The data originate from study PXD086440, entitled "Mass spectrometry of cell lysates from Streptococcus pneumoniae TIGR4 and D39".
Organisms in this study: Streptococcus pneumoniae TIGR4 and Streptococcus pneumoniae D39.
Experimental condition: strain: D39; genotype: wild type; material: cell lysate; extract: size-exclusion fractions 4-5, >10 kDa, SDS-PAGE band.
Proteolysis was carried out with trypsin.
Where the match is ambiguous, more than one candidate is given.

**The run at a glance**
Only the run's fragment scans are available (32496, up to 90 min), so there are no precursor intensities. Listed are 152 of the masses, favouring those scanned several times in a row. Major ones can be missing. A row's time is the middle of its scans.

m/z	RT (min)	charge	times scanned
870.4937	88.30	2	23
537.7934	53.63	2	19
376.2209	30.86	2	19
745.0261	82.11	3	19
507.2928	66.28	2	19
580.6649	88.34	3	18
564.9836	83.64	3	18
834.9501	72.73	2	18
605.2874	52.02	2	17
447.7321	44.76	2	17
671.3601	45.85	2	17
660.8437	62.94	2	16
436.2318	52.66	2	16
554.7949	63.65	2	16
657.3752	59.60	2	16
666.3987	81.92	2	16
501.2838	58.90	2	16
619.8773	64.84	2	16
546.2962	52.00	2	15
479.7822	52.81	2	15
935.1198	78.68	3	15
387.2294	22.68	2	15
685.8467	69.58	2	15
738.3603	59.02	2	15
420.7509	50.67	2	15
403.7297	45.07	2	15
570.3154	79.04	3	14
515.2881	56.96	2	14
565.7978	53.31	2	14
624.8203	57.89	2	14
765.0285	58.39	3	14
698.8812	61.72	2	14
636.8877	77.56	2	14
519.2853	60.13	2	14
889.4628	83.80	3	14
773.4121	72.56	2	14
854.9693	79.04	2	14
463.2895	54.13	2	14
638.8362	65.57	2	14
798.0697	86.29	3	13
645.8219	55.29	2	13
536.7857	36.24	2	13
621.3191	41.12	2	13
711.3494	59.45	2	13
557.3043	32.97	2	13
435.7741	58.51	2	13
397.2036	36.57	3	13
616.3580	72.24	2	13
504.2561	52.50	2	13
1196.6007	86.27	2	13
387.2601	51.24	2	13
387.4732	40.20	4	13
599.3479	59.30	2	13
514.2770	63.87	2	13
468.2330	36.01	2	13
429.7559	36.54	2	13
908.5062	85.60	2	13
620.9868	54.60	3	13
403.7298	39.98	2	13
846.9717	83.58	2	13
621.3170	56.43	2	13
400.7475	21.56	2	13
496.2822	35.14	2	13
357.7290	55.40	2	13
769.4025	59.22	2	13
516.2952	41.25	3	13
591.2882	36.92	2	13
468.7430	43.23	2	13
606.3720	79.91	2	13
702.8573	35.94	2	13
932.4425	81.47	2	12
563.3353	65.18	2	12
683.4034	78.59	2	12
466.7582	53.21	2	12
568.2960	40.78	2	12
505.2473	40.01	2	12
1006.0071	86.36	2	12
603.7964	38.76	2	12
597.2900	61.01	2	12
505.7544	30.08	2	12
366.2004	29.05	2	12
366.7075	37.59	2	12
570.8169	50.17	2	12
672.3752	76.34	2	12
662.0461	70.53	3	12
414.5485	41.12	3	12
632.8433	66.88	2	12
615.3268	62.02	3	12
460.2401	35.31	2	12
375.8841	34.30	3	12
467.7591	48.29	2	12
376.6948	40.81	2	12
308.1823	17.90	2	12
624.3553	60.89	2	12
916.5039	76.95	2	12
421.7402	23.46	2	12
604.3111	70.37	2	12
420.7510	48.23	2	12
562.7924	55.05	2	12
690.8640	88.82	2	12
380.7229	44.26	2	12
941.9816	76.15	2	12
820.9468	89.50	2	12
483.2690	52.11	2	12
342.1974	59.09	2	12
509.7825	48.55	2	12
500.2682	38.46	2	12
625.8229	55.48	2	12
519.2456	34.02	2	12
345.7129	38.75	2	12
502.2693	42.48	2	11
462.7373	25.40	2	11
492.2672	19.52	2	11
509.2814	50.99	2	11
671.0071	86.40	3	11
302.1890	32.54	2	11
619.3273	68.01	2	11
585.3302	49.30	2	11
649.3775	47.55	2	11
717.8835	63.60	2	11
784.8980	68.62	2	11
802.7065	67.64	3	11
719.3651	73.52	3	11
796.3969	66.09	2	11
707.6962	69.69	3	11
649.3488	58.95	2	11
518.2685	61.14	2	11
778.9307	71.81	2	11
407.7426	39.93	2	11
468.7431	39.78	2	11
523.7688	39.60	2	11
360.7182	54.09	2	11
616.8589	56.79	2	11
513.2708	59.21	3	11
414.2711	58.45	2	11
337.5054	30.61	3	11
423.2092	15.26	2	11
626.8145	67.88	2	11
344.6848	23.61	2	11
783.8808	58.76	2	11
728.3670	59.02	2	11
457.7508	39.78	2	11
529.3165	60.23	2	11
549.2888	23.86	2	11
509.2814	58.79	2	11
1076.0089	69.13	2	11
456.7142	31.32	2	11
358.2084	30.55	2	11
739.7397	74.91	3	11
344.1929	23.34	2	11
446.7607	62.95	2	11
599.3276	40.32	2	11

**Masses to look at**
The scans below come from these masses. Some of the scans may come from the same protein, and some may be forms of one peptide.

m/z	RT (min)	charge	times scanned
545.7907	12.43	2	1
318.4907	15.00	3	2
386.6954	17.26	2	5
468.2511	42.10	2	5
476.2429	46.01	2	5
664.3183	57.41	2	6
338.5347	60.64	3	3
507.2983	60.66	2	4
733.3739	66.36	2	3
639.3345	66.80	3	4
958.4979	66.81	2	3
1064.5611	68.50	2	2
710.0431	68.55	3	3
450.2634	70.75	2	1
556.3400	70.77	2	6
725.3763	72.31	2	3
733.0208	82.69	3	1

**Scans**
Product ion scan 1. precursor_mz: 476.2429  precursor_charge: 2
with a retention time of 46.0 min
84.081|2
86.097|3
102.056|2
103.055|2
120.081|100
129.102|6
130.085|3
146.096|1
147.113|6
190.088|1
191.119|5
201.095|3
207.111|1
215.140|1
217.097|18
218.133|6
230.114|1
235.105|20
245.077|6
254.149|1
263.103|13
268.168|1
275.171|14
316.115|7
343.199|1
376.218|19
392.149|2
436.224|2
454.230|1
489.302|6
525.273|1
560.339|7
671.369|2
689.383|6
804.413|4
Ions assigned: 147.113 -> y1 | 275.171 -> y3 | 376.218 -> y4 | 489.302 -> y5 | 560.339 -> y6 | 689.383 -> y7 | 804.413 -> y8 | 263.103 -> b2 | 392.149 -> b3 | 129.102 -> y1-H2O | 130.085 -> y1-NH3 | 671.369 -> y7-H2O | 235.105 -> a2 | 215.140 -> int LT | 230.114 -> int TGA | 245.077 -> int DE | 316.115 -> int DEA | 343.199 -> int ALTG | 84.081 -> imm. K-NH3 | 86.097 -> imm. L/I | 102.056 -> imm. E | 120.081 -> imm. F
Matches:
  FDEALTGAK - 0.99
Source protein: Phosphoglycerate kinase (pgk, Q97S89)

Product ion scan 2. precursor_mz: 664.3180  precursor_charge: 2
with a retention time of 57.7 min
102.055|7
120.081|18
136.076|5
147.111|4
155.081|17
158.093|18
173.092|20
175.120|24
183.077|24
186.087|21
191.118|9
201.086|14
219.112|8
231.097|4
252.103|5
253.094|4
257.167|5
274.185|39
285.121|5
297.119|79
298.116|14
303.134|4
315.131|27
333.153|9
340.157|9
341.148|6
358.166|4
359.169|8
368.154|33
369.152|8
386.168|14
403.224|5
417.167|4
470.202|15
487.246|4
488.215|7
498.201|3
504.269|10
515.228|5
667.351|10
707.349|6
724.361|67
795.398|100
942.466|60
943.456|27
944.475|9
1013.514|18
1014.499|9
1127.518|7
Ions assigned: 175.120 -> y1 | 274.185 -> y2 | 403.224 -> y3 | 504.269 -> y4 | 667.351 -> y5 | 724.361 -> y6 | 795.398 -> y7 | 942.466 -> y8 | 1013.514 -> y9 | 201.086 -> b2 | 315.131 -> b3 | 386.168 -> b4 | 158.093 -> y1-NH3 | 487.246 -> y4-NH3 | 707.349 -> y6-NH3 | 183.077 -> b2-H2O | 297.119 -> b3-H2O | 368.154 -> b4-H2O | 515.228 -> b5-H2O | 102.055 -> a1 | 173.092 -> a2 | 186.087 -> int AN | 191.118 -> int AF-CO | 219.112 -> int AF | 231.097 -> int TE | 333.153 -> int NAF | 120.081 -> imm. F | 136.076 -> imm. Y
Matches:
  EANAFAGYTEVR - 0.99
Source protein: Phosphoglycerate kinase (pgk, Q97S89)

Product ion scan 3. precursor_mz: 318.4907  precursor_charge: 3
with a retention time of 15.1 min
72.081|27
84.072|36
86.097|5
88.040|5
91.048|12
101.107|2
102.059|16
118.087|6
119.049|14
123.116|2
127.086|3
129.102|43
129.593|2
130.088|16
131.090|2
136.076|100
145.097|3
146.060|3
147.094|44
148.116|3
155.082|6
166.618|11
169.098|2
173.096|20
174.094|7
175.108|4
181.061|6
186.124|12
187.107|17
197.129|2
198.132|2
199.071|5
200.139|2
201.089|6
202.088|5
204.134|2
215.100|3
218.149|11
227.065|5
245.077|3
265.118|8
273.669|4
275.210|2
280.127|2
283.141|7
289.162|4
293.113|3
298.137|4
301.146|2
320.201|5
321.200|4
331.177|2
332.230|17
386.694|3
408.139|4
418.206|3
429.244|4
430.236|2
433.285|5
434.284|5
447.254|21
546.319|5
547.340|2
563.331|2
Ions assigned: 275.210 -> y2 | 332.230 -> y3 | 166.618 -> y3²⁺ | 447.254 -> y4 | 546.319 -> y5 | 273.669 -> y5²⁺ | 331.177 -> y6²⁺ | 293.113 -> b2 | 408.139 -> b3 | 129.102 -> y1-H2O | 130.088 -> y1-NH3 | 129.593 -> y2-NH3²⁺ | 429.244 -> y4-H2O | 430.236 -> y4-NH3 | 386.694 -> y7-H2O²⁺ | 265.118 -> a2 | 72.081 -> imm. V | 88.040 -> imm. D | 101.107 -> imm. K | 136.076 -> imm. Y | 131.090 -> y1-NH3 isotope
Matches:
  YEDVDGKK - 0.99
Source protein: Phosphoglycerate kinase (pgk, Q97S89)

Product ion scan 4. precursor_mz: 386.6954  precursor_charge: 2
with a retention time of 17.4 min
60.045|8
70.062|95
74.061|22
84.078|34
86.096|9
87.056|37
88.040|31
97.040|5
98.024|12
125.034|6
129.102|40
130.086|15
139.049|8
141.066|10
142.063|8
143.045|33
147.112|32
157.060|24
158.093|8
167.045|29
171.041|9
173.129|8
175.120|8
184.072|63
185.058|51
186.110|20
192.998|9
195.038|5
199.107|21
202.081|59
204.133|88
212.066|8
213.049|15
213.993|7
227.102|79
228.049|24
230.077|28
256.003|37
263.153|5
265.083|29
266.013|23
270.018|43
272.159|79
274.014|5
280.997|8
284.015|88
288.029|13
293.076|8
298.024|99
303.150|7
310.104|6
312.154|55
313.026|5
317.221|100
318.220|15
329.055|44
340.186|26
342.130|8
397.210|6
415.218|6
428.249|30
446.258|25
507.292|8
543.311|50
Ions assigned: 147.112 -> y1 | 204.133 -> y2 | 317.221 -> y3 | 446.258 -> y4 | 543.311 -> y5 | 272.159 -> y5²⁺ | 230.077 -> b2 | 129.102 -> y1-H2O | 130.086 -> y1-NH3 | 428.249 -> y4-H2O | 263.153 -> y5-H2O²⁺ | 212.066 -> b2-H2O | 213.049 -> b2-NH3 | 310.104 -> b3-NH3 | 87.056 -> a1 | 202.081 -> a2 | 340.186 -> int PEL | 342.130 -> int DPE | 397.210 -> int PELG | 86.096 -> imm. L/I | 88.040 -> imm. D
Matches:
  NDPELGK - 0.98
Source protein: Phosphoglycerate kinase (pgk, Q97S89)

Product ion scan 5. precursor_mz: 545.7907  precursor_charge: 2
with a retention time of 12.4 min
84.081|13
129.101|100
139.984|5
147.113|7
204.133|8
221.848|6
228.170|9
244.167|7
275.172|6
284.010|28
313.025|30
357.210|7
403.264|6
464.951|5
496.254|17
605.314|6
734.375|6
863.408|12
Ions assigned: 147.113 -> y1 | 204.133 -> y2 | 275.172 -> y3 | 403.264 -> y4 | 605.314 -> y6 | 734.375 -> y7 | 863.408 -> y8 | 496.254 -> y9²⁺ | 228.170 -> b2 | 357.210 -> b3 | 129.101 -> y1-H2O | 84.081 -> imm. K-NH3
Matches:
  VKEESDKAGK - 0.99
Source protein: a variant or close relative of Phosphoglycerate kinase (pgk, Q97S89)

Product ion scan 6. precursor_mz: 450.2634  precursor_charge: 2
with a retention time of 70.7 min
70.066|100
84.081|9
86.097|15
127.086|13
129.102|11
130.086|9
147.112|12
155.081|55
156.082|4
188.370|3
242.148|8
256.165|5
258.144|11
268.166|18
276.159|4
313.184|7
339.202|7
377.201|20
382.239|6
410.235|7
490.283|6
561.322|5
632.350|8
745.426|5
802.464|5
Ions assigned: 147.112 -> y1 | 377.201 -> y3 | 490.283 -> y4 | 561.322 -> y5 | 632.350 -> y6 | 802.464 -> y8 | 155.081 -> b2 | 268.166 -> b3 | 339.202 -> b4 | 410.235 -> b5 | 129.102 -> y1-H2O | 130.086 -> y1-NH3 | 258.144 -> y2-H2O | 127.086 -> a2 | 242.148 -> int GLA | 256.165 -> int LAA | 313.184 -> int GLAA | 70.066 -> imm. P | 84.081 -> imm. K-NH3 | 86.097 -> imm. L/I
Matches:
  PGLAALTEK - 0.99
Source protein: Phosphoglycerate kinase (pgk, Q97S89)

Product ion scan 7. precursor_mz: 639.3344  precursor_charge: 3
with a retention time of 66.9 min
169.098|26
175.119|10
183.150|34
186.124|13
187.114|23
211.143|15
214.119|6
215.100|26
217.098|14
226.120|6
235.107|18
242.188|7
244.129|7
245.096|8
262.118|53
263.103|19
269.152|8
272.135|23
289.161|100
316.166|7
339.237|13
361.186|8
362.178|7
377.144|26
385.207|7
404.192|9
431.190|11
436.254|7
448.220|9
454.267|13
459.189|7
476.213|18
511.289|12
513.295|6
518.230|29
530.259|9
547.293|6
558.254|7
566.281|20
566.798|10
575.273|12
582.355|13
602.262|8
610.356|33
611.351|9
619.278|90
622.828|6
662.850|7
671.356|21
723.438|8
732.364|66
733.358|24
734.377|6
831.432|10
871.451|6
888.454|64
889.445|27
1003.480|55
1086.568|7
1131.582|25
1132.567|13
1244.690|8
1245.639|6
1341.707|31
Ions assigned: 175.119 -> y1 | 289.161 -> y2 | 404.192 -> y3 | 518.230 -> y4 | 619.278 -> y5 | 732.364 -> y6 | 831.432 -> y7 | 888.454 -> y8 | 1003.480 -> y9 | 1131.582 -> y10 | 566.281 -> y10²⁺ | 622.828 -> y11²⁺ | 1341.707 -> y12 | 671.356 -> y12²⁺ | 215.100 -> b2 | 476.213 -> b4 | 575.273 -> b5 | 871.451 -> b16²⁺ | 272.135 -> y2-NH3 | 602.262 -> y5-NH3 | 662.850 -> y12-NH3²⁺ | 459.189 -> b4-NH3 | 558.254 -> b5-NH3 | 448.220 -> a4 | 183.150 -> int PL-CO | 186.124 -> int NV-CO | 211.143 -> int PL | 214.119 -> int NV | 235.107 -> int DF-CO | 242.188 -> int LK | 244.129 -> int KD | 262.118 -> int FN | 263.103 -> int DF | 339.237 -> int PLK | 361.186 -> int FNV | 377.144 -> int DFN | 385.207 -> int DGVI | 454.267 -> int PLKD | 511.289 -> int PLKDG | 610.356 -> int PLKDGV
Matches:
  VDFNVPLKDGVITNDNR - 0.99
Source protein: Phosphoglycerate kinase (pgk, Q97S89)

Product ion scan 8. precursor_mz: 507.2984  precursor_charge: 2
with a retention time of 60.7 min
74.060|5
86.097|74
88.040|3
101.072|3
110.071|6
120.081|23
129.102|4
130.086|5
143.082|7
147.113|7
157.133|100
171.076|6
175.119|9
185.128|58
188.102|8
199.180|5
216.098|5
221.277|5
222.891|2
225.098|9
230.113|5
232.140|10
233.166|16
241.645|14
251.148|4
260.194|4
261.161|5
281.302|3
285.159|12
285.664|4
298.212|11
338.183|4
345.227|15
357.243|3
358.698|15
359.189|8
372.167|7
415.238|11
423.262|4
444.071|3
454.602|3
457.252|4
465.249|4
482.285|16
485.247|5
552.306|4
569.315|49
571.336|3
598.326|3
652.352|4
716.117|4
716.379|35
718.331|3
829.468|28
Ions assigned: 175.119 -> y1 | 232.140 -> y2 | 345.227 -> y3 | 482.285 -> y4 | 241.645 -> y4²⁺ | 569.315 -> y5 | 285.159 -> y5²⁺ | 716.379 -> y6 | 358.698 -> y6²⁺ | 829.468 -> y7 | 415.238 -> y7²⁺ | 185.128 -> b2 | 298.212 -> b3 | 157.133 -> a2 | 225.098 -> int SH | 233.166 -> int LF-CO | 251.148 -> int HL | 261.161 -> int LF | 338.183 -> int SHL | 372.167 -> int FSH | 485.247 -> int LFSH | 86.097 -> imm. L/I | 110.071 -> imm. H | 120.081 -> imm. F
Matches:
  AILFSHLGR - 0.99
Source protein: Phosphoglycerate kinase (pgk, Q97S89)

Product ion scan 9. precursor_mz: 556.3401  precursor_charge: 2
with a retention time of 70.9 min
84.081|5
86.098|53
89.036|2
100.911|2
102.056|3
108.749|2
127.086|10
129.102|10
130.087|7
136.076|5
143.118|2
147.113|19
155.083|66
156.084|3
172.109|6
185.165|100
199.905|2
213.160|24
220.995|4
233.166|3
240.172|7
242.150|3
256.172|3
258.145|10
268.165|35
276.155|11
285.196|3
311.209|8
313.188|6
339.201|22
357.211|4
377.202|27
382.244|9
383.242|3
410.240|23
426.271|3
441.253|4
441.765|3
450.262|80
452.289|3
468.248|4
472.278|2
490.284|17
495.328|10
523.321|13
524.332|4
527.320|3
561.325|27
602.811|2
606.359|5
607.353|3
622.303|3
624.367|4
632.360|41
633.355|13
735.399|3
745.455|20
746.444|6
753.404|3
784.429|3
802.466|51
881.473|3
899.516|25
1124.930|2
Against scan 6, this peptide measures about 212.15 Da heavier. The peaks in common include that scan's y1, y3, y4, y5, y6 and y8.
Ions assigned: 147.113 -> y1 | 276.155 -> y2 | 377.202 -> y3 | 490.284 -> y4 | 561.325 -> y5 | 632.360 -> y6 | 802.466 -> y8 | 899.516 -> y9 | 450.262 -> y9²⁺ | 213.160 -> b2 | 129.102 -> y1-H2O | 130.087 -> y1-NH3 | 258.145 -> y2-H2O | 472.278 -> y4-H2O | 441.253 -> y9-H2O²⁺ | 185.165 -> a2 | 127.086 -> int PG-CO | 155.083 -> int PG | 242.150 -> int GLA | 268.165 -> int LPG | 313.188 -> int GLAA | 339.201 -> int PGLA | 357.211 -> int AALT | 410.240 -> int PGLAA | 523.321 -> int PGLAAL | 84.081 -> imm. K-NH3 | 86.098 -> imm. L/I | 102.056 -> imm. E
Matches:
  VLPGLAALTEK - 0.99
Source protein: Phosphoglycerate kinase (pgk, Q97S89)

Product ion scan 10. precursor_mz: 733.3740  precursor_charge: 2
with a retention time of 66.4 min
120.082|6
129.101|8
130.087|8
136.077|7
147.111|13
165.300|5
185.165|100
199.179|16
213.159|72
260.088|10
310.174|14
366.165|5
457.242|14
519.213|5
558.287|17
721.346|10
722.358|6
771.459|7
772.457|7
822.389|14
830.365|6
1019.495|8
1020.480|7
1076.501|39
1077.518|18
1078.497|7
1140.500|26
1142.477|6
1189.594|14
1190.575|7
Ions assigned: 147.111 -> y1 | 310.174 -> y2 | 457.242 -> y3 | 558.287 -> y4 | 721.346 -> y5 | 822.389 -> y6 | 1140.500 -> y10 | 213.159 -> b2 | 129.101 -> y1-H2O | 130.087 -> y1-NH3 | 1076.501 -> y10-CH4SO | 185.165 -> a2 | 366.165 -> int TYT | 120.082 -> imm. F | 136.077 -> imm. Y
Matches:
  VLIGGGM[Oxidation]TYTFYK - 0.99
Source protein: Phosphoglycerate kinase (pgk, Q97S89)

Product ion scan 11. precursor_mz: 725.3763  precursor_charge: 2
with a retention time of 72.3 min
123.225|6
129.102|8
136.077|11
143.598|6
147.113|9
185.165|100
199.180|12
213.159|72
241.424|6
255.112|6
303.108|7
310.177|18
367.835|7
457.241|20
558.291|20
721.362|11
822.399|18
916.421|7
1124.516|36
Against scan 10, this peptide measures about 16.00 Da lighter. Recurring here: scan 10's b2, y1, y2, y3, y4, y5 and y6. Shifted by that mass: that scan's y10 to 1124.516.
Ions assigned: 147.113 -> y1 | 310.177 -> y2 | 457.241 -> y3 | 558.291 -> y4 | 721.362 -> y5 | 822.399 -> y6 | 1124.516 -> y10 | 213.159 -> b2 | 129.102 -> y1-H2O | 185.165 -> a2 | 136.077 -> imm. Y
Matches:
  VLIGGGMTYTFYK - 0.99
Source protein: Phosphoglycerate kinase (pgk, Q97S89)

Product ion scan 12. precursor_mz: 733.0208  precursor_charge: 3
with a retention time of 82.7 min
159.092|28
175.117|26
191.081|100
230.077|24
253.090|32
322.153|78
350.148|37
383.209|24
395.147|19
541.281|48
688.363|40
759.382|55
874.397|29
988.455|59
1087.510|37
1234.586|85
Ions assigned: 175.117 -> y1 | 383.209 -> y3 | 541.281 -> y5 | 688.363 -> y6 | 759.382 -> y7 | 874.397 -> y8 | 988.455 -> y9 | 1087.510 -> y10 | 1234.586 -> y11 | 350.148 -> b2 | 322.153 -> a2 | 230.077 -> int ND | 159.092 -> imm. W
Matches:
  YWASLGDGIFVNDAFGTAHR - 0.90
Source protein: Phosphoglycerate kinase (pgk, Q97S89)

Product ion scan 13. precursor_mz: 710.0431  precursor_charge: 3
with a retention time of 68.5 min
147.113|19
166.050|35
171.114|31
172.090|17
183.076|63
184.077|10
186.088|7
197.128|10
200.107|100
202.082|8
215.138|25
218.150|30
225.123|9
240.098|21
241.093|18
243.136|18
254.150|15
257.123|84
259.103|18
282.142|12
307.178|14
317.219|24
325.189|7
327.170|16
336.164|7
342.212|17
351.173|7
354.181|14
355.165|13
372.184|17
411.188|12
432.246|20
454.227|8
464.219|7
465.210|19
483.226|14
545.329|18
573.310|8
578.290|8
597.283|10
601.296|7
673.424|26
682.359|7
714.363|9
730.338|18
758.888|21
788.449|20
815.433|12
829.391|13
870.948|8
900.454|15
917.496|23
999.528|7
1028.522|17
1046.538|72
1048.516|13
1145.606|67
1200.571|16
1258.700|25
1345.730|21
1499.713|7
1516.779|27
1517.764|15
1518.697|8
Ions assigned: 147.113 -> y1 | 218.150 -> y2 | 317.219 -> y3 | 432.246 -> y4 | 545.329 -> y5 | 673.424 -> y6 | 788.449 -> y7 | 917.496 -> y8 | 1046.538 -> y9 | 1145.606 -> y10 | 573.310 -> y10²⁺ | 1258.700 -> y11 | 1345.730 -> y12 | 1516.779 -> y14 | 758.888 -> y14²⁺ | 815.433 -> y15²⁺ | 200.107 -> b2 | 257.123 -> b3 | 900.454 -> y8-NH3 | 1028.522 -> y9-H2O | 870.948 -> y16-H2O²⁺ | 183.076 -> b2-NH3 | 240.098 -> b3-NH3 | 171.114 -> int GI | 186.088 -> int QG | 202.082 -> int NS | 215.138 -> int IE-CO | 225.123 -> int IE-H2O | 241.093 -> int GNS-H2O | 243.136 -> int IE | 259.103 -> int GNS
Matches:
  AQGIEIGNSLVEEDKLDVAK - 0.99
Source protein: Phosphoglycerate kinase (pgk, Q97S89)

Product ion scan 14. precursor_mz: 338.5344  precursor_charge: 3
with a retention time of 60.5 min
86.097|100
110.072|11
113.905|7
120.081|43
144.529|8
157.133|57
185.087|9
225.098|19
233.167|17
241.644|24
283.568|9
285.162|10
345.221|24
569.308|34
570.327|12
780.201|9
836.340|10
Same neutral mass as scan 8, in a different charge state and at about the same time. Shared peaks include scan 8's y3, y4²⁺, y5 and y5²⁺.
Ions assigned: 345.221 -> y3 | 241.644 -> y4²⁺ | 569.308 -> y5 | 285.162 -> y5²⁺ | 157.133 -> a2 | 225.098 -> int SH | 86.097 -> imm. L/I | 110.072 -> imm. H | 120.081 -> imm. F
Matches:
  AILFSHLGR - 0.90
Source protein: Phosphoglycerate kinase (pgk, Q97S89)

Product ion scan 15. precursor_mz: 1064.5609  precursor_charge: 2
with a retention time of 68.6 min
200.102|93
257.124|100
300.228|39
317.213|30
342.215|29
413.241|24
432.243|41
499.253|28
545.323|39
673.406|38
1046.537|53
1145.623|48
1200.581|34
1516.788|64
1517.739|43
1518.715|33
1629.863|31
Same neutral mass as scan 13, at another charge and at about the same time. Recurring here: scan 13's b2, b3, y3, y4, y5, y9, y10 and y14.
Ions assigned: 317.213 -> y3 | 432.243 -> y4 | 545.323 -> y5 | 1046.537 -> y9 | 1145.623 -> y10 | 1516.788 -> y14 | 1629.863 -> y15 | 200.102 -> b2 | 257.124 -> b3 | 499.253 -> b5 | 413.241 -> int GIEI
Matches:
  AQGIEIGNSLVEEDKLDVAK - 0.90
Source protein: Phosphoglycerate kinase (pgk, Q97S89)

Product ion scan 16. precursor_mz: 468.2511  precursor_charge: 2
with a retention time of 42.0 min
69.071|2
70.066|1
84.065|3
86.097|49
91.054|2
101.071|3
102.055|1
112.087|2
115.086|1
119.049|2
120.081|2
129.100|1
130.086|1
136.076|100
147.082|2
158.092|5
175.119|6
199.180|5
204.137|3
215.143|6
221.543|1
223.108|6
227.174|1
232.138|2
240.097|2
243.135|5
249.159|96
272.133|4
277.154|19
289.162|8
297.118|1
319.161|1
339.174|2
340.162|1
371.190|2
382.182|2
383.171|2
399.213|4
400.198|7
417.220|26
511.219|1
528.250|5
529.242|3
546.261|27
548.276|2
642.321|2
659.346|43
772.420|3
Ions assigned: 175.119 -> y1 | 232.138 -> y2 | 289.162 -> y3 | 417.220 -> y4 | 546.261 -> y5 | 659.346 -> y6 | 277.154 -> b2 | 158.092 -> y1-NH3 | 272.133 -> y3-NH3 | 528.250 -> y5-H2O | 642.321 -> y6-NH3 | 249.159 -> a2 | 199.180 -> int II-CO | 227.174 -> int II | 243.135 -> int IE | 371.190 -> int IEQ | 86.097 -> imm. L/I | 101.071 -> imm. Q | 102.055 -> imm. E | 112.087 -> imm. R-NH3 | 136.076 -> imm. Y
Matches:
  YIIEQGGR - 0.99
Source protein: Phosphoglycerate kinase (pgk, Q97S89)

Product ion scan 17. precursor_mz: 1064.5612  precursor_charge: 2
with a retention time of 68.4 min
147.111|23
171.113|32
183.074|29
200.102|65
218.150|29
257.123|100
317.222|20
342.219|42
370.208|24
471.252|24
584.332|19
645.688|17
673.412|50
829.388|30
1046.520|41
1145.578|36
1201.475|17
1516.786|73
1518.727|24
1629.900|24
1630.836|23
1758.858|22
The same neutral mass as scan 13, in a different charge state and at about the same time. Recurring here: that scan's b2, b3, y1, y2, y3, y6, y9 and y14.
Ions assigned: 147.111 -> y1 | 218.150 -> y2 | 317.222 -> y3 | 673.412 -> y6 | 1046.520 -> y9 | 1516.786 -> y14 | 1629.900 -> y15 | 200.102 -> b2 | 257.123 -> b3 | 370.208 -> b4 | 183.074 -> b2-NH3 | 171.113 -> int GI
Matches:
  AQGIEIGNSLVEEDKLDVAK - 0.99
Source protein: Phosphoglycerate kinase (pgk, Q97S89)

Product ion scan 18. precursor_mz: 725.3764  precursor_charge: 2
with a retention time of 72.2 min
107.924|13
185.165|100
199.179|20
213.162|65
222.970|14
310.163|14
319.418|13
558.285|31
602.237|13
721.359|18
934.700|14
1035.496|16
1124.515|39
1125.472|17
Same precursor as scan 11 and at about the same time. The peaks in common include that scan's b2, y4, y5 and y10.
Ions assigned: 558.285 -> y4 | 721.359 -> y5 | 1124.515 -> y10 | 213.162 -> b2 | 185.165 -> a2
Matches:
  VLIGGGMTYTFYK - 0.90
Source protein: Phosphoglycerate kinase (pgk, Q97S89)

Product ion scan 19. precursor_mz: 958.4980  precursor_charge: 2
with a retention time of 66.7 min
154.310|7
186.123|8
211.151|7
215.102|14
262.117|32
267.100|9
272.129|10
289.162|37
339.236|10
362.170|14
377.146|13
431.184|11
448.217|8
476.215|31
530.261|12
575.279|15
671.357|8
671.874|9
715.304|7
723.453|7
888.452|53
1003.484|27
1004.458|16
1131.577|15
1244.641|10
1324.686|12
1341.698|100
The same neutral mass as scan 7, in a different charge state and at about the same time. Recurring here: scan 7's b4, b5, y2, y8, y9, y10, y12 and y12²⁺.
Ions assigned: 289.162 -> y2 | 888.452 -> y8 | 1003.484 -> y9 | 1131.577 -> y10 | 1244.641 -> y11 | 1341.698 -> y12 | 671.357 -> y12²⁺ | 215.102 -> b2 | 362.170 -> b3 | 476.215 -> b4 | 575.279 -> b5 | 1324.686 -> y12-NH3 | 448.217 -> a4 | 262.117 -> int FN | 339.236 -> int PLK | 377.146 -> int DFN
Matches:
  VDFNVPLKDGVITNDNR - 0.99
Source protein: Phosphoglycerate kinase (pgk, Q97S89)

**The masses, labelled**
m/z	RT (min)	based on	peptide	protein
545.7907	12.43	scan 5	VKEESDKAGK	a variant or close relative of pgk
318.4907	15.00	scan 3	YEDVDGKK	pgk
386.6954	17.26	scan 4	NDPELGK	pgk
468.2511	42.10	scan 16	YIIEQGGR	pgk
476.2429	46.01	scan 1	FDEALTGAK	pgk
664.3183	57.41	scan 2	EANAFAGYTEVR	pgk
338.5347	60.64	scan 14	AILFSHLGR	pgk
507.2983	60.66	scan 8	AILFSHLGR	pgk
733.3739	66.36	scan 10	VLIGGGM[Oxidation]TYTFYK	pgk
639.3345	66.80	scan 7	VDFNVPLKDGVITNDNR	pgk
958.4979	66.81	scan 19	VDFNVPLKDGVITNDNR	pgk
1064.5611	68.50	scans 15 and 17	AQGIEIGNSLVEEDKLDVAK	pgk
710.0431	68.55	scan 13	AQGIEIGNSLVEEDKLDVAK	pgk
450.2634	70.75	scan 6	PGLAALTEK	pgk
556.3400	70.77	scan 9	VLPGLAALTEK	pgk
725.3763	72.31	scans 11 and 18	VLIGGGMTYTFYK	pgk
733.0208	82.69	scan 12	YWASLGDGIFVNDAFGTAHR	pgk

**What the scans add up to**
- Scans 1, 2, 3, 4, 5, 6, 7, 8, 9, 10, 11, 12, 13, 14, 15, 16, 17, 18 and 19: 13 peptides of Phosphoglycerate kinase (pgk, Q97S89) or of its close relatives.